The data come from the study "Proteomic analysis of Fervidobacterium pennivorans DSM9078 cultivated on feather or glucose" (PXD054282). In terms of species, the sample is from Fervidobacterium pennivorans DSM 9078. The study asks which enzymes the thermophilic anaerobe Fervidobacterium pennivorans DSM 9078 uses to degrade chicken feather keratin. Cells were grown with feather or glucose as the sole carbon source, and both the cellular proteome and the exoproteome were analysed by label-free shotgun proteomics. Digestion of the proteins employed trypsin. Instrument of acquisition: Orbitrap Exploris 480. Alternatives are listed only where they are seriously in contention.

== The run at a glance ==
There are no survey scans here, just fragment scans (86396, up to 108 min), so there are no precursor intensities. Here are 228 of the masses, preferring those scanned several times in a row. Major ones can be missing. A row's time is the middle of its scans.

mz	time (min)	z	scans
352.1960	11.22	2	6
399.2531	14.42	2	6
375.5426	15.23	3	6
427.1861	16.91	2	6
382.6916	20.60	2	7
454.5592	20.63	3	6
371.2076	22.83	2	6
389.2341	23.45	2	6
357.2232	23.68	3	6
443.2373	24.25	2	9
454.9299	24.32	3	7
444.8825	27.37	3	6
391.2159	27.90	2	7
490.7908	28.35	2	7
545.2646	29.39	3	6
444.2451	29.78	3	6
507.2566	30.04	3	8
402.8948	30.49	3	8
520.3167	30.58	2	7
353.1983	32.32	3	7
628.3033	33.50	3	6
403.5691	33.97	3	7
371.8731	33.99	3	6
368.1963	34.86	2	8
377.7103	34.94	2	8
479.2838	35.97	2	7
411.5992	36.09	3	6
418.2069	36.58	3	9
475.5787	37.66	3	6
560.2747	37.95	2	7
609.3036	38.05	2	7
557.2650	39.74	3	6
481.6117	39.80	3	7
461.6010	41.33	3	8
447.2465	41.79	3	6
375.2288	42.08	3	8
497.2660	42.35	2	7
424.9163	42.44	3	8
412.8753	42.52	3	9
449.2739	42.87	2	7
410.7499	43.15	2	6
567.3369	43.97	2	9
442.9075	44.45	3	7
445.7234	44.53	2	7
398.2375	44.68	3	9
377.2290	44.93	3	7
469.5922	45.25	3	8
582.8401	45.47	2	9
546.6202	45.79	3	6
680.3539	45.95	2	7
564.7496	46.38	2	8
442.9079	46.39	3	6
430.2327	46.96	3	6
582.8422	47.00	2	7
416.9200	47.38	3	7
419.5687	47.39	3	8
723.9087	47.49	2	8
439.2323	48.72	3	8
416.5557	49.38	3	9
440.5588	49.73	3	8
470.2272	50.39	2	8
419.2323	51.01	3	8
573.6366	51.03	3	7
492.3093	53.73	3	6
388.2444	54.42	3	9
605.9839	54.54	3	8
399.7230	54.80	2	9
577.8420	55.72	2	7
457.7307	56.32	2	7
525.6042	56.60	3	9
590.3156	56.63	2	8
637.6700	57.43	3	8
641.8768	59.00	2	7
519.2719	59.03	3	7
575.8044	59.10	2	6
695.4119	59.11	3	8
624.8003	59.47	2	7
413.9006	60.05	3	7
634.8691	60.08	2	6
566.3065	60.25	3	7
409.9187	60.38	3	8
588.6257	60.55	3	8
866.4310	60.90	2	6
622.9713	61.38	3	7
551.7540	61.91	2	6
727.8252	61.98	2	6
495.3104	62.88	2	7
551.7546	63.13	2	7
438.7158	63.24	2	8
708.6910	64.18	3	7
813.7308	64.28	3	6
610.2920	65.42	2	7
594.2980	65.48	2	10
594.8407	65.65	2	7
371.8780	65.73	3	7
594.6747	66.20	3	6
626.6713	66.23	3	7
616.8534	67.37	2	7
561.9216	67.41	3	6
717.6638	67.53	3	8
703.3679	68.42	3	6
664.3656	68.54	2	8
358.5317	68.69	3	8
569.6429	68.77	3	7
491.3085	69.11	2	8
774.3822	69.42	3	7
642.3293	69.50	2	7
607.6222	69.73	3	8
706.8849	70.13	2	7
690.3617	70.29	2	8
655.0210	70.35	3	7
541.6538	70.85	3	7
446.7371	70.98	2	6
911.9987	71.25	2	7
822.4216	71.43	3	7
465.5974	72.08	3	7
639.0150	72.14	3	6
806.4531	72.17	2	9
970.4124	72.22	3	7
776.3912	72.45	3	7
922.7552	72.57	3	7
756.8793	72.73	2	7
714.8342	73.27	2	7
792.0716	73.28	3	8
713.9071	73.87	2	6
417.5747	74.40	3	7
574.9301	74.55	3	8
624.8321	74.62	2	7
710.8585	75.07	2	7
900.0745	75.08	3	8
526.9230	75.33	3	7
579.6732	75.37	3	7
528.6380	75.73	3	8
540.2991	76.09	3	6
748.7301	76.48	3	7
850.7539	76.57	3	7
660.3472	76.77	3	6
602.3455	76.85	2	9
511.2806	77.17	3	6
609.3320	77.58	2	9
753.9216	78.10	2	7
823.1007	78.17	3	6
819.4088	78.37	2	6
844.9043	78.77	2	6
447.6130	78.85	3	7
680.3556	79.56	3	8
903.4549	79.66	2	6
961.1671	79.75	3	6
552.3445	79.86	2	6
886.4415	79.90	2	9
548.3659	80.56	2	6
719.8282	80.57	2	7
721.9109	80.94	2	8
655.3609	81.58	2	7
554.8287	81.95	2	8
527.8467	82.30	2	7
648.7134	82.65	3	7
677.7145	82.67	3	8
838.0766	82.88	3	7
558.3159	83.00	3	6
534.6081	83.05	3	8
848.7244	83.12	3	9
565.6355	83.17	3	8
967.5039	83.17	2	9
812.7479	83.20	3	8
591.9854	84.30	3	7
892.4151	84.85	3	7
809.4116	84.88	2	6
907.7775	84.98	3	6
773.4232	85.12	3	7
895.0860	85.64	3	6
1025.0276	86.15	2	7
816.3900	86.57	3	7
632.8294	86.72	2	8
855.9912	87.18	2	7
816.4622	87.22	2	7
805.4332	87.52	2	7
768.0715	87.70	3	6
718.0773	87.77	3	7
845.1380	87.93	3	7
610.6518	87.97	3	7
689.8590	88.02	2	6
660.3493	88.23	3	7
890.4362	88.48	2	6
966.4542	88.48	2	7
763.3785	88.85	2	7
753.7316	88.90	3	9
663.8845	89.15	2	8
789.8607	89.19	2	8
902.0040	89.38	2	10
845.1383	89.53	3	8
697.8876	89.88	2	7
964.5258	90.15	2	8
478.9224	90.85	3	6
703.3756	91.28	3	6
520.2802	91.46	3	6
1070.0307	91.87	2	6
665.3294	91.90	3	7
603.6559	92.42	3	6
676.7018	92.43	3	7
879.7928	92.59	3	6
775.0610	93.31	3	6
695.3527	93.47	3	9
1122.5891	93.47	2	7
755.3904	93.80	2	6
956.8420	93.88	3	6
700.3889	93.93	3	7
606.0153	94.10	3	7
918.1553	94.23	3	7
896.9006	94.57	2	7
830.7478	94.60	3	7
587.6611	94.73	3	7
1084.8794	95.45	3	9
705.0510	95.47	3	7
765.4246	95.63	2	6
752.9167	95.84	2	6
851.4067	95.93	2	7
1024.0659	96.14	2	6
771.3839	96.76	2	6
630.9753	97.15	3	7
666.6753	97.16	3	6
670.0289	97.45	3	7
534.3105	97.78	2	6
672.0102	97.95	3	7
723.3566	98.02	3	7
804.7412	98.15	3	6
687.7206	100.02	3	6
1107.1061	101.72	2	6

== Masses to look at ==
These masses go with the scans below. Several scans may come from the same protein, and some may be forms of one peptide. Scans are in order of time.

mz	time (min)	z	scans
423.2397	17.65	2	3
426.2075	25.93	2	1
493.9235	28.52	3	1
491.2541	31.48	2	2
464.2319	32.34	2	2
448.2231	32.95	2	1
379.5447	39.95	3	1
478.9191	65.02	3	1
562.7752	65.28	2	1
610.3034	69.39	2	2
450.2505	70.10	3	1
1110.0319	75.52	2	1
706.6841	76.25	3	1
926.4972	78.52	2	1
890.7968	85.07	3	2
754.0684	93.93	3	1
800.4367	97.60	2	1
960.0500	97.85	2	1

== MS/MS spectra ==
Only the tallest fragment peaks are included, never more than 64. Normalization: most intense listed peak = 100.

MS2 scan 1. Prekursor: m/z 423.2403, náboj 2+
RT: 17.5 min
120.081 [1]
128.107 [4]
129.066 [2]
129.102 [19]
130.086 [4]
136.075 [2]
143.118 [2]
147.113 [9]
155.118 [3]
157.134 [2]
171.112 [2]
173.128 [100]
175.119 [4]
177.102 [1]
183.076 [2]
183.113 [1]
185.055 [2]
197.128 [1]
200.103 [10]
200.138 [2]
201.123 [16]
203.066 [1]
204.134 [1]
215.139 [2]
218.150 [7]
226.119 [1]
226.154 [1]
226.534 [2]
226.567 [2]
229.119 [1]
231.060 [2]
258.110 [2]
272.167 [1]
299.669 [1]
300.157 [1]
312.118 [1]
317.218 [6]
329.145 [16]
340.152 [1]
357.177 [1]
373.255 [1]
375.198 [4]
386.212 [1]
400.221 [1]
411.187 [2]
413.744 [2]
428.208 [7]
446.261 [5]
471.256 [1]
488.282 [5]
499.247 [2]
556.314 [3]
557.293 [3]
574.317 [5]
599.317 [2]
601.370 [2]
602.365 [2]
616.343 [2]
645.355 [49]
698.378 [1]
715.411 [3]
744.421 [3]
Match: TVAQEVAK
Match probability: 99%
From: Ribosome-associated heat shock protein implicated in recycling of 50S subunit (Ferpe_1151, H9UCK8)
Peaks accounted for:
120.081 [1] "?"
128.107 [4] "?"
129.066 [2] "?"
129.102 [19] "y(1)-H2O"
130.086 [4] "y(1)-NH3"
136.075 [2] "?"
143.118 [2] "internal-VA-CO"
147.113 [9] "y(1)"
155.118 [3] "?"
157.134 [2] "?"
171.112 [2] "internal-VA"
173.128 [100] "a(2)"
175.119 [4] "?"
177.102 [1] "?"
183.076 [2] "?"
183.113 [1] "b(2)-H2O"
185.055 [2] "?"
197.128 [1] "?"
200.103 [10] "internal-AQ"
200.138 [2] "y(2)-H2O"
201.123 [16] "b(2)"
203.066 [1] "?"
204.134 [1] "?"
215.139 [2] "?"
218.150 [7] "y(2)"
226.119 [1] "?"
226.154 [1] "?"
226.534 [2] "?"
226.567 [2] "?"
229.119 [1] "internal-EV"
231.060 [2] "?"
258.110 [2] "internal-QE"
272.167 [1] "?"
299.669 [1] "?"
300.157 [1] "internal-EVA"
312.118 [1] "?"
317.218 [6] "y(3)"
329.145 [16] "internal-AQE"
340.152 [1] "?"
357.177 [1] "internal-QEV"
373.255 [1] "?"
375.198 [4] "?"
386.212 [1] "?"
400.221 [1] "b(4)"
411.187 [2] "?"
413.744 [2] "?"
428.208 [7] "?"
446.261 [5] "y(4)"
471.256 [1] "?"
488.282 [5] "?"
499.247 [2] "?"
556.314 [3] "y(5)-H2O"
557.293 [3] "y(5)-NH3"
574.317 [5] "y(5)"
599.317 [2] "?"
601.370 [2] "?"
602.365 [2] "?"
616.343 [2] "?"
645.355 [49] "y(6)"
698.378 [1] "?"
715.411 [3] "?"
744.421 [3] "y(7)"

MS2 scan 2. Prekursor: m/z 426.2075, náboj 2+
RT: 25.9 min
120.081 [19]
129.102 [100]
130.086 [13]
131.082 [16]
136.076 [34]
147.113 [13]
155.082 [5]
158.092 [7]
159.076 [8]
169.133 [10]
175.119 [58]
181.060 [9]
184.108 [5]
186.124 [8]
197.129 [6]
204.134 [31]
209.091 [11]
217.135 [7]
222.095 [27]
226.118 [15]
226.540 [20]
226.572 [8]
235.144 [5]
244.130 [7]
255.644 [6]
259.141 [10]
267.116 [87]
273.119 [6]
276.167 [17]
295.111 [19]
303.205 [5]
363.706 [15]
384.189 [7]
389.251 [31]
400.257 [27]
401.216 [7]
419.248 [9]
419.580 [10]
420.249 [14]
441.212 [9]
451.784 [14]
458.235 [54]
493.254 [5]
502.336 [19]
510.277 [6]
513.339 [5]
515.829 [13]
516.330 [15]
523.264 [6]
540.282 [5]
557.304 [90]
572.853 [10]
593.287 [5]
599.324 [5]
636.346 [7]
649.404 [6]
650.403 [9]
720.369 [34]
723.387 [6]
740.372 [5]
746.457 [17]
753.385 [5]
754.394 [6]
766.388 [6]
Match: MYVGPER
Match probability: 99%
From: DUF4895 domain-containing protein (Ferpe_1856, H9UEG3)
Peaks accounted for:
120.081 [19] "?"
129.102 [100] "?"
130.086 [13] "?"
131.082 [16] "?"
136.076 [34] "Imm-Y"
147.113 [13] "?"
155.082 [5] "?"
158.092 [7] "y(1)-NH3"
159.076 [8] "?"
169.133 [10] "?"
175.119 [58] "y(1)"
181.060 [9] "?"
184.108 [5] "?"
186.124 [8] "?"
197.129 [6] "?"
204.134 [31] "?"
209.091 [11] "?"
217.135 [7] "?"
222.095 [27] "?"
226.118 [15] "?"
226.540 [20] "?"
226.572 [8] "?"
235.144 [5] "?"
244.130 [7] "?"
255.644 [6] "?"
259.141 [10] "?"
267.116 [87] "a(2)"
273.119 [6] "?"
276.167 [17] "?"
295.111 [19] "b(2)"
303.205 [5] "?"
363.706 [15] "?"
384.189 [7] "y(3)-NH3"
389.251 [31] "?"
400.257 [27] "?"
401.216 [7] "y(3)"
419.248 [9] "?"
419.580 [10] "?"
420.249 [14] "?"
441.212 [9] "y(4)-NH3"
451.784 [14] "?"
458.235 [54] "y(4)"
493.254 [5] "?"
502.336 [19] "?"
510.277 [6] "?"
513.339 [5] "?"
515.829 [13] "?"
516.330 [15] "?"
523.264 [6] "?"
540.282 [5] "y(5)-NH3"
557.304 [90] "y(5)"
572.853 [10] "?"
593.287 [5] "?"
599.324 [5] "?"
636.346 [7] "?"
649.404 [6] "?"
650.403 [9] "?"
720.369 [34] "y(6)"
723.387 [6] "?"
740.372 [5] "?"
746.457 [17] "?"
753.385 [5] "?"
754.394 [6] "?"
766.388 [6] "?"
Further peaks fit a co-eluting peptide: ENKRPFLITR, 3+, precursor 425.25. Ions: y(2) 276.17; y(3) 389.25; y(4) 502.34; y(5) 649.40; y(6) 746.46

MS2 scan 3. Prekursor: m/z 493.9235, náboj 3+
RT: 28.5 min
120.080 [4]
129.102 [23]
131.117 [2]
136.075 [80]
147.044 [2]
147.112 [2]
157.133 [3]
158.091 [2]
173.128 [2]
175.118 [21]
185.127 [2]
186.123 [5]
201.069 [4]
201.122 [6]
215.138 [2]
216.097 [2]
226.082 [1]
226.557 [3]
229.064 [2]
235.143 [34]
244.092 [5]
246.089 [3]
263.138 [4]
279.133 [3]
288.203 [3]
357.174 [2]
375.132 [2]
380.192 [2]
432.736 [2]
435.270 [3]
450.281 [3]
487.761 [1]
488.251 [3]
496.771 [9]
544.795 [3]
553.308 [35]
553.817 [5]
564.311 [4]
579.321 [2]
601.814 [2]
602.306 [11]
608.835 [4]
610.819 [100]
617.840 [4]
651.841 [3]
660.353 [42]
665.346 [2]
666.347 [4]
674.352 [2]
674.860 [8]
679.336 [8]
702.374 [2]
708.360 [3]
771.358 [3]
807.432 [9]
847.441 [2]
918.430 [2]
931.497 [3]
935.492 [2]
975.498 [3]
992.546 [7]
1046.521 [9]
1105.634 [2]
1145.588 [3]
Match: MNELGKKDEFIR
Match probability: 99%
From: DUF4895 domain-containing protein (Ferpe_1856, H9UEG3)
Peaks accounted for:
120.080 [4] "Imm-F"
129.102 [23] "?"
131.117 [2] "?"
136.075 [80] "?"
147.044 [2] "?"
147.112 [2] "?"
157.133 [3] "?"
158.091 [2] "y(1)-NH3"
173.128 [2] "?"
175.118 [21] "y(1)"
185.127 [2] "?"
186.123 [5] "?"
201.069 [4] "?"
201.122 [6] "?"
215.138 [2] "?"
216.097 [2] "?"
226.082 [1] "?"
226.557 [3] "?"
229.064 [2] "b(2)-NH3"
235.143 [34] "?"
244.092 [5] "?"
246.089 [3] "b(2)"
263.138 [4] "?"
279.133 [3] "?"
288.203 [3] "y(2)"
357.174 [2] "?"
375.132 [2] "b(3)"
380.192 [2] "?"
432.736 [2] "?"
435.270 [3] "y(3)"
450.281 [3] "?"
487.761 [1] "?"
488.251 [3] "parent-NH3^3+"
496.771 [9] "?"
544.795 [3] "?"
553.308 [35] "?"
553.817 [5] "?"
564.311 [4] "y(4)"
579.321 [2] "?"
601.814 [2] "?"
602.306 [11] "?"
608.835 [4] "y(10)-H2O^2+"
610.819 [100] "?"
617.840 [4] "y(10)^2+"
651.841 [3] "?"
660.353 [42] "?"
665.346 [2] "?"
666.347 [4] "y(11)-NH3^2+"
674.352 [2] "?"
674.860 [8] "y(11)^2+"
679.336 [8] "y(5)"
702.374 [2] "?"
708.360 [3] "?"
771.358 [3] "?"
807.432 [9] "y(6)"
847.441 [2] "?"
918.430 [2] "?"
931.497 [3] "?"
935.492 [2] "?"
975.498 [3] "?"
992.546 [7] "y(8)"
1046.521 [9] "?"
1105.634 [2] "y(9)"
1145.588 [3] "?"

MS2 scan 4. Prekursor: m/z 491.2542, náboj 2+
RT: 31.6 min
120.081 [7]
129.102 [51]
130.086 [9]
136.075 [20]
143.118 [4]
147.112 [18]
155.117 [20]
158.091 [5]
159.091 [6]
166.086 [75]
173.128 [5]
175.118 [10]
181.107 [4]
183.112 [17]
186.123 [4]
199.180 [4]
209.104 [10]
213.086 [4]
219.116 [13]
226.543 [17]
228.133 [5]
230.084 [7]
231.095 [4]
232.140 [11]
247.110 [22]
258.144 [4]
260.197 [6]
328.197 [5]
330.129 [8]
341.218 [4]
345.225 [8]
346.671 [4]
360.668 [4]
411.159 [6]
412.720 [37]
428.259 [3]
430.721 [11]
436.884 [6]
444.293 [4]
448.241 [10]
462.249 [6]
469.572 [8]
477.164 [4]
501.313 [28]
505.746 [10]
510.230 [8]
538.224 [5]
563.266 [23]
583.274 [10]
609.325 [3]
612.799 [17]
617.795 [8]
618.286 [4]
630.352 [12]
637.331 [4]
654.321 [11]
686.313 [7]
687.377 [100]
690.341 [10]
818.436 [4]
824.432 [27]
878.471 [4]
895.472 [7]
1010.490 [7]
Match: unidentified

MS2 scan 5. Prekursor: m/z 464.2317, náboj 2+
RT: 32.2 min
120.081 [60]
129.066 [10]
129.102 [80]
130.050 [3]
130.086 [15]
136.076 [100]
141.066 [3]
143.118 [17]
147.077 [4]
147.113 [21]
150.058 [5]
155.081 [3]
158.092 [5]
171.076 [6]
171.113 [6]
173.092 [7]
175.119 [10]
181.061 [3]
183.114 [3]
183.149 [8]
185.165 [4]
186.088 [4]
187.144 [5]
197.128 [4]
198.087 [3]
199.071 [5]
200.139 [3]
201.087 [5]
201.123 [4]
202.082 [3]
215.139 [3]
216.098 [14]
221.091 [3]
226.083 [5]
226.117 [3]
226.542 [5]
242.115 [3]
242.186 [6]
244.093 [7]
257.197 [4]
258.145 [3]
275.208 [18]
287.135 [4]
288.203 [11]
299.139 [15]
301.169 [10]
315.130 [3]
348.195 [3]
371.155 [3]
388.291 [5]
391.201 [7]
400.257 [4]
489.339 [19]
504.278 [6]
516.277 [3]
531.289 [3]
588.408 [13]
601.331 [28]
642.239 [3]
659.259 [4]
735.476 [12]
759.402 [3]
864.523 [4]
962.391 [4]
Match: YYPISER
Match probability: 75%
From: DUF4895 domain-containing protein (Ferpe_1856, H9UEG3), if the peptide is right
Peaks accounted for:
120.081 [60] "?"
129.066 [10] "?"
129.102 [80] "?"
130.050 [3] "?"
130.086 [15] "?"
136.076 [100] "Imm-Y"
141.066 [3] "?"
143.118 [17] "?"
147.077 [4] "?"
147.113 [21] "?"
150.058 [5] "?"
155.081 [3] "?"
158.092 [5] "y(1)-NH3"
171.076 [6] "?"
171.113 [6] "?"
173.092 [7] "?"
175.119 [10] "y(1)"
181.061 [3] "?"
183.114 [3] "?"
183.149 [8] "?"
185.165 [4] "?"
186.088 [4] "?"
187.144 [5] "?"
197.128 [4] "?"
198.087 [3] "?"
199.071 [5] "?"
200.139 [3] "?"
201.087 [5] "?"
201.123 [4] "?"
202.082 [3] "?"
215.139 [3] "?"
216.098 [14] "?"
221.091 [3] "?"
226.083 [5] "?"
226.117 [3] "?"
226.542 [5] "?"
242.115 [3] "?"
242.186 [6] "?"
244.093 [7] "?"
257.197 [4] "?"
258.145 [3] "?"
275.208 [18] "?"
287.135 [4] "y(2)-NH3"
288.203 [11] "?"
299.139 [15] "a(2)"
301.169 [10] "y(5)^2+"
315.130 [3] "?"
348.195 [3] "?"
371.155 [3] "?"
388.291 [5] "?"
391.201 [7] "?"
400.257 [4] "?"
489.339 [19] "?"
504.278 [6] "y(4)"
516.277 [3] "?"
531.289 [3] "?"
588.408 [13] "?"
601.331 [28] "y(5)"
642.239 [3] "?"
659.259 [4] "?"
735.476 [12] "?"
759.402 [3] "?"
864.523 [4] "?"
962.391 [4] "?"

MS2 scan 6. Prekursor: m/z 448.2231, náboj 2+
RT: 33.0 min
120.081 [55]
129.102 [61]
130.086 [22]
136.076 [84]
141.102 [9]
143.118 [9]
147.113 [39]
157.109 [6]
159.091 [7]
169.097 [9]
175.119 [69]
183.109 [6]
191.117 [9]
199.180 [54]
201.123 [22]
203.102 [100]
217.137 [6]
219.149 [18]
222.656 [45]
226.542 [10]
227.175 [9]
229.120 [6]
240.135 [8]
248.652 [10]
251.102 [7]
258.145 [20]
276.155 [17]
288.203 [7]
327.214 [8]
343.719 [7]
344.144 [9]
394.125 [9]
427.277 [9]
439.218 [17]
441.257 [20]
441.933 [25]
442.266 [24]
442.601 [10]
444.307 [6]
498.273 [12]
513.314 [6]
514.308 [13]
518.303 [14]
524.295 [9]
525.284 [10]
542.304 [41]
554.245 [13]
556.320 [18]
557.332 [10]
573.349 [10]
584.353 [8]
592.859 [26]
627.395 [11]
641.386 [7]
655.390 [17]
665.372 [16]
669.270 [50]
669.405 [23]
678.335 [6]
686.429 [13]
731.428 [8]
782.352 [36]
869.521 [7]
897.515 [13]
Match: LLDDYEK
Match probability: 99%
From: DUF4895 domain-containing protein (Ferpe_1856, H9UEG3)
Peaks accounted for:
120.081 [55] "?"
129.102 [61] "y(1)-H2O"
130.086 [22] "y(1)-NH3"
136.076 [84] "Imm-Y"
141.102 [9] "?"
143.118 [9] "?"
147.113 [39] "y(1)"
157.109 [6] "?"
159.091 [7] "?"
169.097 [9] "?"
175.119 [69] "?"
183.109 [6] "?"
191.117 [9] "?"
199.180 [54] "a(2)"
201.123 [22] "?"
203.102 [100] "?"
217.137 [6] "?"
219.149 [18] "?"
222.656 [45] "?"
226.542 [10] "?"
227.175 [9] "b(2)"
229.120 [6] "?"
240.135 [8] "?"
248.652 [10] "?"
251.102 [7] "?"
258.145 [20] "y(2)-H2O"
276.155 [17] "y(2)"
288.203 [7] "?"
327.214 [8] "?"
343.719 [7] "?"
344.144 [9] "internal-LDD"
394.125 [9] "internal-DDY"
427.277 [9] "?"
439.218 [17] "y(3)"
441.257 [20] "?"
441.933 [25] "?"
442.266 [24] "?"
442.601 [10] "?"
444.307 [6] "?"
498.273 [12] "?"
513.314 [6] "?"
514.308 [13] "?"
518.303 [14] "?"
524.295 [9] "?"
525.284 [10] "?"
542.304 [41] "?"
554.245 [13] "y(4)"
556.320 [18] "?"
557.332 [10] "?"
573.349 [10] "?"
584.353 [8] "?"
592.859 [26] "?"
627.395 [11] "?"
641.386 [7] "?"
655.390 [17] "?"
665.372 [16] "?"
669.270 [50] "y(5)"
669.405 [23] "?"
678.335 [6] "?"
686.429 [13] "?"
731.428 [8] "?"
782.352 [36] "y(6)"
869.521 [7] "?"
897.515 [13] "?"
Further peaks fit a co-eluting peptide: RAVNTLLEIRR, 3+, precursor 447.61. Ions: y(1) 175.12; b(3) 327.21; b(4) 441.26; y(3) 444.31; b(5) 542.30; y(4) 573.35; b(6) 655.39; y(5) 686.43; b(8) 897.52

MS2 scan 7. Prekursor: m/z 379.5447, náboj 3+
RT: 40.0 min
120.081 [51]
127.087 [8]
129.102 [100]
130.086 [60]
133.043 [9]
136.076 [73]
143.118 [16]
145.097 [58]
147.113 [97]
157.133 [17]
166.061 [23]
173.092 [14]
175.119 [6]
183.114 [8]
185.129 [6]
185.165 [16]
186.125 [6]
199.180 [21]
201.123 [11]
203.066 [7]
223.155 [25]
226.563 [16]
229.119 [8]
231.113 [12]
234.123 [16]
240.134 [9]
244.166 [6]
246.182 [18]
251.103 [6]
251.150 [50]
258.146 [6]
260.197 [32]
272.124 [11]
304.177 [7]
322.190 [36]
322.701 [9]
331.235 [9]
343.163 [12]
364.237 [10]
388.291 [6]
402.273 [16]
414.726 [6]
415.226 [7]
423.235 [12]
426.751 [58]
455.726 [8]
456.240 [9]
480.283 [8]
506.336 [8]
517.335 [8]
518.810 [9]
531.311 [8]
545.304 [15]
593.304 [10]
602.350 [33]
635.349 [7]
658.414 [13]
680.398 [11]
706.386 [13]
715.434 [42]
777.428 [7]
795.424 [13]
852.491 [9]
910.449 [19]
Compared with scan 6, this peptide measures about 241.18 Da heavier. The peaks in common include that scan's y(1). Shifted by that mass: scan 6's y(2) to 517.34 (y(4) here), y(3) to 680.40 (y(5) here), y(4) to 795.42 (y(6) here), y(5) to 910.45 (y(7) here).
Match: LLDDYEKIK
Match probability: 99%
From: DUF4895 domain-containing protein (Ferpe_1856, H9UEG3)
Peaks accounted for:
120.081 [51] "?"
127.087 [8] "?"
129.102 [100] "y(1)-H2O"
130.086 [60] "y(1)-NH3"
133.043 [9] "?"
136.076 [73] "Imm-Y"
143.118 [16] "?"
145.097 [58] "?"
147.113 [97] "y(1)"
157.133 [17] "?"
166.061 [23] "?"
173.092 [14] "?"
175.119 [6] "?"
183.114 [8] "?"
185.129 [6] "?"
185.165 [16] "?"
186.125 [6] "?"
199.180 [21] "a(2)"
201.123 [11] "?"
203.066 [7] "?"
223.155 [25] "?"
226.563 [16] "?"
229.119 [8] "?"
231.113 [12] "?"
234.123 [16] "?"
240.134 [9] "?"
244.166 [6] "?"
246.182 [18] "?"
251.103 [6] "?"
251.150 [50] "?"
258.146 [6] "?"
260.197 [32] "y(2)"
272.124 [11] "?"
304.177 [7] "?"
322.190 [36] "?"
322.701 [9] "?"
331.235 [9] "?"
343.163 [12] "?"
364.237 [10] "?"
388.291 [6] "y(3)"
402.273 [16] "?"
414.726 [6] "?"
415.226 [7] "?"
423.235 [12] "?"
426.751 [58] "?"
455.726 [8] "y(7)^2+"
456.240 [9] "?"
480.283 [8] "?"
506.336 [8] "?"
517.335 [8] "y(4)"
518.810 [9] "?"
531.311 [8] "?"
545.304 [15] "?"
593.304 [10] "?"
602.350 [33] "?"
635.349 [7] "?"
658.414 [13] "?"
680.398 [11] "y(5)"
706.386 [13] "?"
715.434 [42] "?"
777.428 [7] "?"
795.424 [13] "y(6)"
852.491 [9] "?"
910.449 [19] "y(7)"

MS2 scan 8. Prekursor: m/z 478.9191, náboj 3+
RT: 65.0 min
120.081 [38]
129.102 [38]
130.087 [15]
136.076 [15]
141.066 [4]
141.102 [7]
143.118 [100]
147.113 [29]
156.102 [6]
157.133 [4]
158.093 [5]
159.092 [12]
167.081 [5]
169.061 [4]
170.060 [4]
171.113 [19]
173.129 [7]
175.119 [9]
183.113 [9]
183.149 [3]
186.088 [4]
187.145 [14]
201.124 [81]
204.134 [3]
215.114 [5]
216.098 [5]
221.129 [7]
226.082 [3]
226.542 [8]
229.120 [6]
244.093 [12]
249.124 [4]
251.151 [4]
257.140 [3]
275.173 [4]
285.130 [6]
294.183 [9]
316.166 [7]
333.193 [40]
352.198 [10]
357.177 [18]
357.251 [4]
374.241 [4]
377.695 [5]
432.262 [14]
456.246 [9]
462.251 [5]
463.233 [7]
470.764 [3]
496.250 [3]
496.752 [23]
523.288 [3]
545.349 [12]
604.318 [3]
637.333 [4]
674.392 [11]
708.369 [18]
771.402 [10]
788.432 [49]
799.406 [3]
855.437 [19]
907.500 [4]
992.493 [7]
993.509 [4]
Match: unassigned

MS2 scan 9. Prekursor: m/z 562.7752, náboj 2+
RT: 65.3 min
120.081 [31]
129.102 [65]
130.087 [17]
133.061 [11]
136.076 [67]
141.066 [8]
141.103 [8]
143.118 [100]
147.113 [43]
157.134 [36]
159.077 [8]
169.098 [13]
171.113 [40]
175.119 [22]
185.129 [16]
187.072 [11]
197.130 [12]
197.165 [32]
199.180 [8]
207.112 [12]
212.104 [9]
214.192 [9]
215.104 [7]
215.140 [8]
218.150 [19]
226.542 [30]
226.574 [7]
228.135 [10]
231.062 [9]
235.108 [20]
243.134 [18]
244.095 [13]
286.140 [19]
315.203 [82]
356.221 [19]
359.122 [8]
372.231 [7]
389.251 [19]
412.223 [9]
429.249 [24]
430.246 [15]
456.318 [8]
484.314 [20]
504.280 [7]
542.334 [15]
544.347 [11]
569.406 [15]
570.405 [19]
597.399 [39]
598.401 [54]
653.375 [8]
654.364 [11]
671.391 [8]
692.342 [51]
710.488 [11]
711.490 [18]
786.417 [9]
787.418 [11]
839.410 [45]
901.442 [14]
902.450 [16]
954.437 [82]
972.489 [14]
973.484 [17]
Match: no peptide assigned

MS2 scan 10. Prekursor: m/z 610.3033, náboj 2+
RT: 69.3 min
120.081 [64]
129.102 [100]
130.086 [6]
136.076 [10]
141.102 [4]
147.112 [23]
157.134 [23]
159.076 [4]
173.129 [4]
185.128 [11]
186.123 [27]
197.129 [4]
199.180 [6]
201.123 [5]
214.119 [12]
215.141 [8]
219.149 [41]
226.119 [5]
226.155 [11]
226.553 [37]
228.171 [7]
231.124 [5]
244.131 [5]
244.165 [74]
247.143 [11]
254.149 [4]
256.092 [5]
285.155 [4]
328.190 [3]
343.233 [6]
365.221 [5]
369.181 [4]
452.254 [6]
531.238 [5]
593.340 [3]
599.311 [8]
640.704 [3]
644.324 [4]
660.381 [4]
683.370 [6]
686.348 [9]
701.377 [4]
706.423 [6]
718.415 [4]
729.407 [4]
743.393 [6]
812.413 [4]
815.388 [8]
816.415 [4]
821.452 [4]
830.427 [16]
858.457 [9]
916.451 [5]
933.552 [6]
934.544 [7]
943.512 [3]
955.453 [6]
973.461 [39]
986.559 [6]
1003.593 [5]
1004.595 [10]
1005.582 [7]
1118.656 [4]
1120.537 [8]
Match: VFGTESFSFAK
Match probability: 99%
From: DUF4895 domain-containing protein (Ferpe_1856, H9UEG3)
Peaks accounted for:
120.081 [64] "Imm-F"
129.102 [100] "y(1)-H2O"
130.086 [6] "y(1)-NH3"
136.076 [10] "?"
141.102 [4] "?"
147.112 [23] "y(1)"
157.134 [23] "?"
159.076 [4] "?"
173.129 [4] "?"
185.128 [11] "?"
186.123 [27] "?"
197.129 [4] "?"
199.180 [6] "?"
201.123 [5] "y(2)-NH3"
214.119 [12] "?"
215.141 [8] "?"
219.149 [41] "a(2)"
226.119 [5] "?"
226.155 [11] "?"
226.553 [37] "?"
228.171 [7] "?"
231.124 [5] "?"
244.131 [5] "?"
244.165 [74] "?"
247.143 [11] "b(2)"
254.149 [4] "?"
256.092 [5] "?"
285.155 [4] "?"
328.190 [3] "?"
343.233 [6] "?"
365.221 [5] "y(3)"
369.181 [4] "?"
452.254 [6] "y(4)"
531.238 [5] "?"
593.340 [3] "?"
599.311 [8] "y(5)"
640.704 [3] "?"
644.324 [4] "?"
660.381 [4] "?"
683.370 [6] "?"
686.348 [9] "y(6)"
701.377 [4] "?"
706.423 [6] "?"
718.415 [4] "?"
729.407 [4] "?"
743.393 [6] "?"
812.413 [4] "?"
815.388 [8] "y(7)"
816.415 [4] "?"
821.452 [4] "?"
830.427 [16] "?"
858.457 [9] "?"
916.451 [5] "y(8)"
933.552 [6] "?"
934.544 [7] "?"
943.512 [3] "?"
955.453 [6] "y(9)-H2O"
973.461 [39] "y(9)"
986.559 [6] "?"
1003.593 [5] "?"
1004.595 [10] "?"
1005.582 [7] "?"
1118.656 [4] "?"
1120.537 [8] "y(10)"

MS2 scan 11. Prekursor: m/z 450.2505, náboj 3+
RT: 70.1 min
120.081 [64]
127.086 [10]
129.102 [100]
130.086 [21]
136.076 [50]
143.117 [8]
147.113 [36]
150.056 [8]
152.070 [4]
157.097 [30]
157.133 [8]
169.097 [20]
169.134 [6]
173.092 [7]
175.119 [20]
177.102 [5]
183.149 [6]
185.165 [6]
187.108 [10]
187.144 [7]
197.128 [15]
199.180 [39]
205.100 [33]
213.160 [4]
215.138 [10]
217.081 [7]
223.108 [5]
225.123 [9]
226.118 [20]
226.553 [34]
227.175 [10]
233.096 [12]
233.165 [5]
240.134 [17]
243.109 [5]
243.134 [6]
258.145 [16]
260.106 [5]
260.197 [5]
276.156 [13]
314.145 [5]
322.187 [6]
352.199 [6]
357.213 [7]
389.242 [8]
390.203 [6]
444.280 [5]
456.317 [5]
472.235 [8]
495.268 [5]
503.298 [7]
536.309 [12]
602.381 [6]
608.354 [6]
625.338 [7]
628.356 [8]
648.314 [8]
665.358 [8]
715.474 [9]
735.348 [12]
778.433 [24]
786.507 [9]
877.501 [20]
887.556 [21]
Match: VDEKVLEFLEK
Match probability: 99%
From: DUF4895 domain-containing protein (Ferpe_1856, H9UEG3)
Peaks accounted for:
120.081 [64] "Imm-F"
127.086 [10] "?"
129.102 [100] "y(1)-H2O"
130.086 [21] "y(1)-NH3"
136.076 [50] "?"
143.117 [8] "?"
147.113 [36] "y(1)"
150.056 [8] "?"
152.070 [4] "?"
157.097 [30] "?"
157.133 [8] "?"
169.097 [20] "?"
169.134 [6] "?"
173.092 [7] "?"
175.119 [20] "?"
177.102 [5] "?"
183.149 [6] "?"
185.165 [6] "?"
187.108 [10] "a(2)"
187.144 [7] "?"
197.128 [15] "?"
199.180 [39] "?"
205.100 [33] "?"
213.160 [4] "?"
215.138 [10] "?"
217.081 [7] "?"
223.108 [5] "?"
225.123 [9] "?"
226.118 [20] "?"
226.553 [34] "?"
227.175 [10] "?"
233.096 [12] "?"
233.165 [5] "?"
240.134 [17] "?"
243.109 [5] "?"
243.134 [6] "?"
258.145 [16] "y(2)-H2O"
260.106 [5] "?"
260.197 [5] "?"
276.156 [13] "y(2)"
314.145 [5] "?"
322.187 [6] "?"
352.199 [6] "?"
357.213 [7] "internal-EKV"
389.242 [8] "y(3)"
390.203 [6] "internal-LEF"
444.280 [5] "?"
456.317 [5] "?"
472.235 [8] "b(4)"
495.268 [5] "?"
503.298 [7] "y(8)^2+"
536.309 [12] "y(4)"
602.381 [6] "?"
608.354 [6] "?"
625.338 [7] "y(10)^2+"
628.356 [8] "?"
648.314 [8] "y(5)-NH3"
665.358 [8] "y(5)"
715.474 [9] "?"
735.348 [12] "?"
778.433 [24] "y(6)"
786.507 [9] "?"
877.501 [20] "y(7)"
887.556 [21] "?"

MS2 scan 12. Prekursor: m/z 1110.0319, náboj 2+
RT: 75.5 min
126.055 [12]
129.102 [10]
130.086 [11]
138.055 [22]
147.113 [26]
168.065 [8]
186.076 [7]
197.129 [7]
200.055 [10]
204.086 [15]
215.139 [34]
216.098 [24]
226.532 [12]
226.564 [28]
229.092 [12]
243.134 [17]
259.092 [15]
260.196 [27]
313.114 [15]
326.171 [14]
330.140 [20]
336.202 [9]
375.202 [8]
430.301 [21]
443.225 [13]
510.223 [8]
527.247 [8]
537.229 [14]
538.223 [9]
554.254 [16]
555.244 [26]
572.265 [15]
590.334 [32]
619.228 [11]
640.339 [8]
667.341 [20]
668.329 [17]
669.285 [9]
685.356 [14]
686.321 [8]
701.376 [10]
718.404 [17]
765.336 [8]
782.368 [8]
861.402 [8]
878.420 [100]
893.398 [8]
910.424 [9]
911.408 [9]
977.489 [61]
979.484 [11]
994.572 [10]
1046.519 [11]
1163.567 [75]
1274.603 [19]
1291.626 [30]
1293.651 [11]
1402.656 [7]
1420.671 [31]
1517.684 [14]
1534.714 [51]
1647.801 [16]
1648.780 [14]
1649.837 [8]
Match: EITNNLNEQWVC[Carbamidomethyl]QC[Carbamidomethyl]GIIK
Match probability: 99%
From: DUF4895 domain-containing protein (Ferpe_1856, H9UEG3)
Peaks accounted for:
126.055 [12] "?"
129.102 [10] "y(1)-H2O"
130.086 [11] "y(1)-NH3"
138.055 [22] "?"
147.113 [26] "y(1)"
168.065 [8] "?"
186.076 [7] "?"
197.129 [7] "?"
200.055 [10] "?"
204.086 [15] "?"
215.139 [34] "a(2)"
216.098 [24] "internal-TN"
226.532 [12] "?"
226.564 [28] "?"
229.092 [12] "internal-NN"
243.134 [17] "b(2)"
259.092 [15] "?"
260.196 [27] "y(2)"
313.114 [15] "?"
326.171 [14] "b(3)-H2O"
330.140 [20] "internal-TNN"
336.202 [9] "?"
375.202 [8] "?"
430.301 [21] "y(4)"
443.225 [13] "internal-ITNN"
510.223 [8] "?"
527.247 [8] "?"
537.229 [14] "?"
538.223 [9] "?"
554.254 [16] "b(5)-H2O"
555.244 [26] "b(5)-NH3"
572.265 [15] "b(5)"
590.334 [32] "y(5)"
619.228 [11] "?"
640.339 [8] "?"
667.341 [20] "b(6)-H2O"
668.329 [17] "b(6)-NH3"
669.285 [9] "?"
685.356 [14] "b(6)"
686.321 [8] "?"
701.376 [10] "?"
718.404 [17] "?"
765.336 [8] "?"
782.368 [8] "b(7)-NH3"
861.402 [8] "y(7)-NH3"
878.420 [100] "y(7)"
893.398 [8] "?"
910.424 [9] "b(8)-H2O"
911.408 [9] "b(8)-NH3"
977.489 [61] "y(8)"
979.484 [11] "?"
994.572 [10] "?"
1046.519 [11] "?"
1163.567 [75] "y(9)"
1274.603 [19] "y(10)-NH3"
1291.626 [30] "y(10)"
1293.651 [11] "?"
1402.656 [7] "y(11)-H2O"
1420.671 [31] "y(11)"
1517.684 [14] "y(12)-NH3"
1534.714 [51] "y(12)"
1647.801 [16] "y(13)"
1648.780 [14] "?"
1649.837 [8] "?"

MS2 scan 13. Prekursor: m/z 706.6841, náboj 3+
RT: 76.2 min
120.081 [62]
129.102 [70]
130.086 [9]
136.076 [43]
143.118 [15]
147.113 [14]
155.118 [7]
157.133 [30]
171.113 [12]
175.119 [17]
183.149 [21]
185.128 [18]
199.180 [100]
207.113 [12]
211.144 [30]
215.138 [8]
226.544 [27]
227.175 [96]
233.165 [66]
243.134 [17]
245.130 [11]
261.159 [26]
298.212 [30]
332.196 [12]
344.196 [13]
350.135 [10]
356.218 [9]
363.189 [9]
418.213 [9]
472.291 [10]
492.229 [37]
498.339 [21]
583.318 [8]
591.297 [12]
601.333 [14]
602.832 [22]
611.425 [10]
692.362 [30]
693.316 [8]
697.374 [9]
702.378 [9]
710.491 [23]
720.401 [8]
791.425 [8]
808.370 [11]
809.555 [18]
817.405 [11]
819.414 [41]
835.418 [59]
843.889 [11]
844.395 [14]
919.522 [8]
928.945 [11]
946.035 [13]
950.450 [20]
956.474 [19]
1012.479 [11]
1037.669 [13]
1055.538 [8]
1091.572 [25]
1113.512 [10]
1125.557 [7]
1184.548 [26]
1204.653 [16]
Match: FIAVAGNDGFLNKEMFSEK picked at isotope +1
Match probability: 90%
From: DUF4895 domain-containing protein (Ferpe_1856, H9UEG3)
Peaks accounted for:
120.081 [62] "Imm-F"
129.102 [70] "y(1)-H2O"
130.086 [9] "y(1)-NH3"
136.076 [43] "?"
143.118 [15] "?"
147.113 [14] "y(1)"
155.118 [7] "?"
157.133 [30] "?"
171.113 [12] "?"
175.119 [17] "?"
183.149 [21] "?"
185.128 [18] "?"
199.180 [100] "?"
207.113 [12] "?"
211.144 [30] "?"
215.138 [8] "?"
226.544 [27] "?"
227.175 [96] "?"
233.165 [66] "a(2)"
243.134 [17] "?"
245.130 [11] "?"
261.159 [26] "b(2)"
298.212 [30] "?"
332.196 [12] "b(3)"
344.196 [13] "?"
350.135 [10] "?"
356.218 [9] "?"
363.189 [9] "y(3)"
418.213 [9] "?"
472.291 [10] "?"
492.229 [37] "?"
498.339 [21] "?"
583.318 [8] "?"
591.297 [12] "?"
601.333 [14] "?"
602.832 [22] "?"
611.425 [10] "?"
692.362 [30] "?"
693.316 [8] "?"
697.374 [9] "?"
702.378 [9] "?"
710.491 [23] "?"
720.401 [8] "?"
791.425 [8] "?"
808.370 [11] "y(14)^2+"
809.555 [18] "?"
817.405 [11] "?"
819.414 [41] "?"
835.418 [59] "?"
843.889 [11] "y(15)^2+"
844.395 [14] "y(15)^2+ iso1"
919.522 [8] "?"
928.945 [11] "y(17)^2+"
946.035 [13] "?"
950.450 [20] "?"
956.474 [19] "?"
1012.479 [11] "y(8)"
1037.669 [13] "?"
1055.538 [8] "?"
1091.572 [25] "?"
1113.512 [10] "?"
1125.557 [7] "y(9)"
1184.548 [26] "?"
1204.653 [16] "?"

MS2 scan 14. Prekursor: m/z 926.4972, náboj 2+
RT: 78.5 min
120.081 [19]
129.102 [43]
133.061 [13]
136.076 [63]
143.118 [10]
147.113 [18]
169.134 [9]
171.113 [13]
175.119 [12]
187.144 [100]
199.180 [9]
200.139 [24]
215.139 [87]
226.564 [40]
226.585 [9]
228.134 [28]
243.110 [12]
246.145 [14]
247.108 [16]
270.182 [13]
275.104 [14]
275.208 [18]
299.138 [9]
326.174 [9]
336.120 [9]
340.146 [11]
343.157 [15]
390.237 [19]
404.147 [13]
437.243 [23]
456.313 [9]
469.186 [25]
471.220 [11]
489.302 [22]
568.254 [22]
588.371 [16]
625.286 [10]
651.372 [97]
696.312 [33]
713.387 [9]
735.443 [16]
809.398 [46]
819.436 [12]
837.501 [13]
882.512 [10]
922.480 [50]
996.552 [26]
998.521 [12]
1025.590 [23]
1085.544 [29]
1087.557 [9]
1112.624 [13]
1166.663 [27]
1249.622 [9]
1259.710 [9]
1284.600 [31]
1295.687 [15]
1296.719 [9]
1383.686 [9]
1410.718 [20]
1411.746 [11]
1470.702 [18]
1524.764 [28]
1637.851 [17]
Match: TIINDEGINFFVVDKK
Match probability: 99%
From: DUF4895 domain-containing protein (Ferpe_1856, H9UEG3)
Peaks accounted for:
120.081 [19] "Imm-F"
129.102 [43] "y(1)-H2O"
133.061 [13] "?"
136.076 [63] "?"
143.118 [10] "?"
147.113 [18] "y(1)"
169.134 [9] "?"
171.113 [13] "?"
175.119 [12] "?"
187.144 [100] "a(2)"
199.180 [9] "?"
200.139 [24] "?"
215.139 [87] "b(2)"
226.564 [40] "?"
226.585 [9] "?"
228.134 [28] "?"
243.110 [12] "?"
246.145 [14] "?"
247.108 [16] "?"
270.182 [13] "?"
275.104 [14] "?"
275.208 [18] "y(2)"
299.138 [9] "?"
326.174 [9] "?"
336.120 [9] "?"
340.146 [11] "?"
343.157 [15] "?"
390.237 [19] "y(3)"
404.147 [13] "?"
437.243 [23] "?"
456.313 [9] "?"
469.186 [25] "?"
471.220 [11] "?"
489.302 [22] "y(4)"
568.254 [22] "?"
588.371 [16] "y(5)"
625.286 [10] "?"
651.372 [97] "?"
696.312 [33] "?"
713.387 [9] "?"
735.443 [16] "y(6)"
809.398 [46] "?"
819.436 [12] "y(14)^2+"
837.501 [13] "?"
882.512 [10] "y(7)"
922.480 [50] "?"
996.552 [26] "y(8)"
998.521 [12] "?"
1025.590 [23] "?"
1085.544 [29] "?"
1087.557 [9] "?"
1112.624 [13] "?"
1166.663 [27] "y(10)"
1249.622 [9] "?"
1259.710 [9] "?"
1284.600 [31] "?"
1295.687 [15] "y(11)"
1296.719 [9] "?"
1383.686 [9] "?"
1410.718 [20] "y(12)"
1411.746 [11] "?"
1470.702 [18] "?"
1524.764 [28] "y(13)"
1637.851 [17] "y(14)"

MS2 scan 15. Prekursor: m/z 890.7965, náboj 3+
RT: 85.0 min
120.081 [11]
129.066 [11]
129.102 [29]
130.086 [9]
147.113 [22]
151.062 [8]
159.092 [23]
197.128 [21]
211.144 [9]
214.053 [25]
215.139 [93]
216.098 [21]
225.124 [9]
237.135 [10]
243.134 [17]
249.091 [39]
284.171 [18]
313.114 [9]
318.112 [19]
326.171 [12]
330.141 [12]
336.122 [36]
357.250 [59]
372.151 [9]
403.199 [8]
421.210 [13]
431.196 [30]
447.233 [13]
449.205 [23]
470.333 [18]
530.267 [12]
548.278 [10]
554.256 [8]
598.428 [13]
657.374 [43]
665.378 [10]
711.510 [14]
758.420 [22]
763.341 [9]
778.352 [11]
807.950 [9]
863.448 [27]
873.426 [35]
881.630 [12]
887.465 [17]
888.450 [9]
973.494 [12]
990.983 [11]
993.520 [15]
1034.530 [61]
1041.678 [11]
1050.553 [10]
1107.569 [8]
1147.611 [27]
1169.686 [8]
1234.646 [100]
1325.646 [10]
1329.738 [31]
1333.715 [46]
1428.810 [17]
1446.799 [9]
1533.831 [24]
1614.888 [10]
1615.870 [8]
Compared with scan 12, the neutral mass is about 451.32 Da heavier. Recurring here: scan 12's b(2) and y(1). Moved by the same mass: that scan's y(2) to 711.51 (y(6) here), y(7) to 1329.74 (y(11) here), y(8) to 1428.81 (y(12) here), y(9) to 1614.89 (y(13) here).
Match: EITNNLNEQWVC[Carbamidomethyl]QC[Carbamidomethyl]GIIKLPLK
Match probability: 99%
From: DUF4895 domain-containing protein (Ferpe_1856, H9UEG3)
Peaks accounted for:
120.081 [11] "?"
129.066 [11] "?"
129.102 [29] "y(1)-H2O"
130.086 [9] "y(1)-NH3"
147.113 [22] "y(1)"
151.062 [8] "?"
159.092 [23] "Imm-W"
197.128 [21] "?"
211.144 [9] "?"
214.053 [25] "?"
215.139 [93] "a(2)"
216.098 [21] "?"
225.124 [9] "b(2)-H2O"
237.135 [10] "?"
243.134 [17] "b(2)"
249.091 [39] "?"
284.171 [18] "?"
313.114 [9] "?"
318.112 [19] "?"
326.171 [12] "b(3)-H2O"
330.141 [12] "internal-TNN"
336.122 [36] "?"
357.250 [59] "y(3)"
372.151 [9] "internal-NEQ"
403.199 [8] "?"
421.210 [13] "?"
431.196 [30] "?"
447.233 [13] "?"
449.205 [23] "?"
470.333 [18] "y(4)"
530.267 [12] "?"
548.278 [10] "?"
554.256 [8] "b(5)-H2O"
598.428 [13] "y(5)"
657.374 [43] "?"
665.378 [10] "y(11)^2+"
711.510 [14] "y(6)"
758.420 [22] "?"
763.341 [9] "?"
778.352 [11] "?"
807.950 [9] "y(13)^2+"
863.448 [27] "?"
873.426 [35] "?"
881.630 [12] "?"
887.465 [17] "?"
888.450 [9] "?"
973.494 [12] "?"
990.983 [11] "?"
993.520 [15] "y(16)^2+"
1034.530 [61] "?"
1041.678 [11] "?"
1050.553 [10] "?"
1107.569 [8] "?"
1147.611 [27] "?"
1169.686 [8] "?"
1234.646 [100] "?"
1325.646 [10] "?"
1329.738 [31] "y(11)"
1333.715 [46] "?"
1428.810 [17] "y(12)"
1446.799 [9] "?"
1533.831 [24] "?"
1614.888 [10] "y(13)"
1615.870 [8] "?"
Further peaks fit a co-eluting peptide: TM[Oxidation]SLVSIFETPLYHK, 2+, precursor 891.46. Ions: b(2) 249.09; y(2) 284.17; b(3) 336.12; y(3) 447.23; b(4) 449.21; b(5) 548.28; y(5) 657.37; y(6) 758.42; y(7) 887.47; y(8) 1034.53; y(9) 1147.61; y(10) 1234.65; y(11) 1333.72; y(12) 1446.80; y(13) 1533.83

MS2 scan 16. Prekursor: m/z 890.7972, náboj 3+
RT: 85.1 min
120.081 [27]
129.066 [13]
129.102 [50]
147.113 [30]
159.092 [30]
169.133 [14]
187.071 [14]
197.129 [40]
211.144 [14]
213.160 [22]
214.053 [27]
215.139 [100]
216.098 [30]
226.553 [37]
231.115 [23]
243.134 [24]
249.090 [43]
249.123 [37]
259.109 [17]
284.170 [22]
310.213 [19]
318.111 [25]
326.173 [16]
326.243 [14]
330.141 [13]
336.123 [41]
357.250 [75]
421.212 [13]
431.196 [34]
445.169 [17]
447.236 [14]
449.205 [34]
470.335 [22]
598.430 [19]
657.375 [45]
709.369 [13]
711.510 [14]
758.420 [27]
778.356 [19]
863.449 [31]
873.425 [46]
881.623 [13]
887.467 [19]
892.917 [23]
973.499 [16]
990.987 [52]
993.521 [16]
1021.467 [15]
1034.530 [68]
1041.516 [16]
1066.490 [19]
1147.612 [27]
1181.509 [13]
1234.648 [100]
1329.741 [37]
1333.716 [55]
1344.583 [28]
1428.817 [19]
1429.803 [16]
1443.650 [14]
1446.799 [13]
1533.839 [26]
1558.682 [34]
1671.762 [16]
The same precursor as scan 15 and at about the same time. The peaks in common include scan 15's y(1), y(3), y(4), y(5), y(6), y(11), y(12) and y(16)^2+.
Match: EITNNLNEQWVC[Carbamidomethyl]QC[Carbamidomethyl]GIIKLPLK
Match probability: 90%
From: DUF4895 domain-containing protein (Ferpe_1856, H9UEG3)
Peaks accounted for:
120.081 [27] "?"
129.066 [13] "?"
129.102 [50] "y(1)-H2O"
147.113 [30] "y(1)"
159.092 [30] "Imm-W"
169.133 [14] "?"
187.071 [14] "?"
197.129 [40] "?"
211.144 [14] "?"
213.160 [22] "?"
214.053 [27] "?"
215.139 [100] "a(2)"
216.098 [30] "?"
226.553 [37] "?"
231.115 [23] "?"
243.134 [24] "b(2)"
249.090 [43] "?"
249.123 [37] "?"
259.109 [17] "?"
284.170 [22] "?"
310.213 [19] "?"
318.111 [25] "?"
326.173 [16] "b(3)-H2O"
326.243 [14] "?"
330.141 [13] "internal-TNN"
336.123 [41] "?"
357.250 [75] "y(3)"
421.212 [13] "?"
431.196 [34] "?"
445.169 [17] "?"
447.236 [14] "?"
449.205 [34] "?"
470.335 [22] "y(4)"
598.430 [19] "y(5)"
657.375 [45] "?"
709.369 [13] "?"
711.510 [14] "y(6)"
758.420 [27] "?"
778.356 [19] "?"
863.449 [31] "?"
873.425 [46] "?"
881.623 [13] "y(8)"
887.467 [19] "?"
892.917 [23] "?"
973.499 [16] "?"
990.987 [52] "?"
993.521 [16] "y(16)^2+"
1021.467 [15] "?"
1034.530 [68] "?"
1041.516 [16] "?"
1066.490 [19] "?"
1147.612 [27] "?"
1181.509 [13] "?"
1234.648 [100] "?"
1329.741 [37] "y(11)"
1333.716 [55] "?"
1344.583 [28] "?"
1428.817 [19] "y(12)"
1429.803 [16] "?"
1443.650 [14] "?"
1446.799 [13] "?"
1533.839 [26] "?"
1558.682 [34] "?"
1671.762 [16] "?"
Further peaks fit a co-eluting peptide: TM[Oxidation]SLVSIFETPLYHK, 2+, precursor 891.46. Ions: b(2) 249.09; y(2) 284.17; b(3) 336.12; y(3) 447.24; b(4) 449.21; y(5) 657.38; y(6) 758.42; y(7) 887.47; y(8) 1034.53; y(9) 1147.61; y(10) 1234.65; y(11) 1333.72; y(12) 1446.80; y(13) 1533.84

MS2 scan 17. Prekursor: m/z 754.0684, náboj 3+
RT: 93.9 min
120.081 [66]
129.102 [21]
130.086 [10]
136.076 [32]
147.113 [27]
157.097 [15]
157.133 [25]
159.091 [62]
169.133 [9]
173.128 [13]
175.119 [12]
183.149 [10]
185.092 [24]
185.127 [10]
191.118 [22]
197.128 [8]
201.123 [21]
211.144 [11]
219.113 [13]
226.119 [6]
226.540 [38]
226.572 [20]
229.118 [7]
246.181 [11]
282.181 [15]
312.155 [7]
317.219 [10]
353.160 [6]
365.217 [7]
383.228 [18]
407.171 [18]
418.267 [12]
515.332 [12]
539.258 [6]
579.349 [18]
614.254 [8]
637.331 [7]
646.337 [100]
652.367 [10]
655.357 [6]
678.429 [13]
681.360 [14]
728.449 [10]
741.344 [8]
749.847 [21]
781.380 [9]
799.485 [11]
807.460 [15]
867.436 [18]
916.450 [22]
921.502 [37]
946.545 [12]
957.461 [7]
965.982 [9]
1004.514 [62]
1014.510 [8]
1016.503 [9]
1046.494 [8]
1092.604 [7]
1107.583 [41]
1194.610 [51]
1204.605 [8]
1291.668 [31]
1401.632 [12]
Match: not identified

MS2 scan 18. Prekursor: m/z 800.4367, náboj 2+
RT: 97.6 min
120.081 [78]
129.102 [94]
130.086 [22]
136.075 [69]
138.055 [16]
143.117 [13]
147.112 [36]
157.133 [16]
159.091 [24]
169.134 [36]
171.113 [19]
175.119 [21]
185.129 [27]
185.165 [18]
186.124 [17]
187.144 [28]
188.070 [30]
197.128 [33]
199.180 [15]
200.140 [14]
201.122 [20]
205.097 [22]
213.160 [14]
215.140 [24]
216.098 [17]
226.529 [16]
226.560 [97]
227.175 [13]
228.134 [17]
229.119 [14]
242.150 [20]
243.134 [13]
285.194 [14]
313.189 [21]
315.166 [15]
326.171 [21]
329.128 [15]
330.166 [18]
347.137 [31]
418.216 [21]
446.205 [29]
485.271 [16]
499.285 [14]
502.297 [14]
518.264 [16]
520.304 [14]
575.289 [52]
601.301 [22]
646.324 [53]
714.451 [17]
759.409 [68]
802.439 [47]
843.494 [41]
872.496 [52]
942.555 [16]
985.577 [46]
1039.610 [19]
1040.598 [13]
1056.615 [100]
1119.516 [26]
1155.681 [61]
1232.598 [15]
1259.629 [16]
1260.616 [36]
Match: unidentified
Several fragments fit a peptide of similar m/z: MTNVVALILAGGQGTR, 2+, precursor 800.95. Ions: y(1) 175.12; b(3) 347.14; b(4) 446.21; y(6) 575.29; y(7) 646.32; y(8) 759.41; y(9) 872.50; y(10) 985.58; y(11) 1056.62; y(12) 1155.68

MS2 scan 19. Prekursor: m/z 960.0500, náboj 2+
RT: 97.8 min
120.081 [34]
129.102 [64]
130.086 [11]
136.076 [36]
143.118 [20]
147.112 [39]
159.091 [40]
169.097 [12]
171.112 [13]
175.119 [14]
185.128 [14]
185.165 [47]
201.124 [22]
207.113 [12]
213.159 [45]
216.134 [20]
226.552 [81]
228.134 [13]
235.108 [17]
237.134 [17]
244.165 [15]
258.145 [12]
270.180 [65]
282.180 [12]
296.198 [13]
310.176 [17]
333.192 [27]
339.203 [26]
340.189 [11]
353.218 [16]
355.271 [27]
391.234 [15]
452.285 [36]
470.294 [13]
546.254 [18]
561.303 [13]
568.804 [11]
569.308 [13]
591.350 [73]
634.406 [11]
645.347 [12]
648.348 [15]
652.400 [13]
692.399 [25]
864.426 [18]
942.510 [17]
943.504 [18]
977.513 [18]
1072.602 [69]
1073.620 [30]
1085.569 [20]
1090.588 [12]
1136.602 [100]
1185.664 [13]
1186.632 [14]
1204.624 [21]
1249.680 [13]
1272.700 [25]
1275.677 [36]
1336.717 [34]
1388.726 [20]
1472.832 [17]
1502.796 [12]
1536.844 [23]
Match: IVGISISLPM[Oxidation]SLTPAIYK
Match probability: 99%
From: DUF4895 domain-containing protein (Ferpe_1856, H9UEG3)
Peaks accounted for:
120.081 [34] "?"
129.102 [64] "y(1)-H2O"
130.086 [11] "y(1)-NH3"
136.076 [36] "Imm-Y"
143.118 [20] "?"
147.112 [39] "y(1)"
159.091 [40] "?"
169.097 [12] "?"
171.112 [13] "?"
175.119 [14] "?"
185.128 [14] "?"
185.165 [47] "a(2)"
201.124 [22] "?"
207.113 [12] "?"
213.159 [45] "b(2)"
216.134 [20] "?"
226.552 [81] "?"
228.134 [13] "?"
235.108 [17] "?"
237.134 [17] "?"
244.165 [15] "?"
258.145 [12] "internal-GIS"
270.180 [65] "b(3)"
282.180 [12] "internal-PAI"
296.198 [13] "?"
310.176 [17] "y(2)"
333.192 [27] "?"
339.203 [26] "?"
340.189 [11] "?"
353.218 [16] "?"
355.271 [27] "?"
391.234 [15] "?"
452.285 [36] "b(5)-H2O"
470.294 [13] "b(5)"
546.254 [18] "internal-PM[Oxidation]SLT"
561.303 [13] "?"
568.804 [11] "y(10)^2+"
569.308 [13] "y(10)^2+ iso1"
591.350 [73] "y(5)"
634.406 [11] "?"
645.347 [12] "?"
648.348 [15] "?"
652.400 [13] "b(7)-H2O"
692.399 [25] "y(6)"
864.426 [18] "?"
942.510 [17] "?"
943.504 [18] "?"
977.513 [18] "?"
1072.602 [69] "y(10)-CH4SO"
1073.620 [30] "?"
1085.569 [20] "?"
1090.588 [12] "?"
1136.602 [100] "y(10)"
1185.664 [13] "?"
1186.632 [14] "?"
1204.624 [21] "?"
1249.680 [13] "y(11)"
1272.700 [25] "?"
1275.677 [36] "?"
1336.717 [34] "y(12)"
1388.726 [20] "?"
1472.832 [17] "y(14)-CH4SO"
1502.796 [12] "?"
1536.844 [23] "y(14)"

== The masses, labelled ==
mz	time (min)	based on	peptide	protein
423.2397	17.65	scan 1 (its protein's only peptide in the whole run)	TVAQEVAK	Ribosome-associated heat shock protein implicated in recycling of 50S subunit (H9UCK8) (rests on one peptide)
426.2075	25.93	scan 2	MYVGPER	DUF4895 domain-containing protein (H9UEG3)
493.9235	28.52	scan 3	MNELGKKDEFIR	DUF4895 domain-containing protein (H9UEG3)
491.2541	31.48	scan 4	not assigned	-
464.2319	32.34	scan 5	YYPISER (uncertain)	DUF4895 domain-containing protein (H9UEG3), if the peptide is right
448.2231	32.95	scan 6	LLDDYEK	DUF4895 domain-containing protein (H9UEG3)
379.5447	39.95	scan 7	LLDDYEKIK	DUF4895 domain-containing protein (H9UEG3)
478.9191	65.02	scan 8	not assigned	-
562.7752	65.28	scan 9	not assigned	-
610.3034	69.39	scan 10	VFGTESFSFAK	DUF4895 domain-containing protein (H9UEG3)
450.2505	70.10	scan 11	VDEKVLEFLEK	DUF4895 domain-containing protein (H9UEG3)
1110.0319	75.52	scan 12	EITNNLNEQWVC[Carbamidomethyl]QC[Carbamidomethyl]GIIK	DUF4895 domain-containing protein (H9UEG3)
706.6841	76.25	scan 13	FIAVAGNDGFLNKEMFSEK picked at isotope +1	DUF4895 domain-containing protein (H9UEG3)
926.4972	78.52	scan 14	TIINDEGINFFVVDKK	DUF4895 domain-containing protein (H9UEG3)
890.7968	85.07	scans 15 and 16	EITNNLNEQWVC[Carbamidomethyl]QC[Carbamidomethyl]GIIKLPLK	DUF4895 domain-containing protein (H9UEG3)
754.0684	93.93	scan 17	not assigned	-
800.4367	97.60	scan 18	not assigned	-
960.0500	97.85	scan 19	IVGISISLPM[Oxidation]SLTPAIYK	DUF4895 domain-containing protein (H9UEG3)

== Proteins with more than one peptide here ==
- Scans 2, 3, 6, 7, 10, 11, 12, 13, 14, 15, 16 and 19: 11 peptides of DUF4895 domain-containing protein (Ferpe_1856, H9UEG3). These scans cover residues 1-7, 70-99, 103-124, 127-156, 158-168, 179-194 and 251-259 of its 266 residues. Scan 5 may belong here too.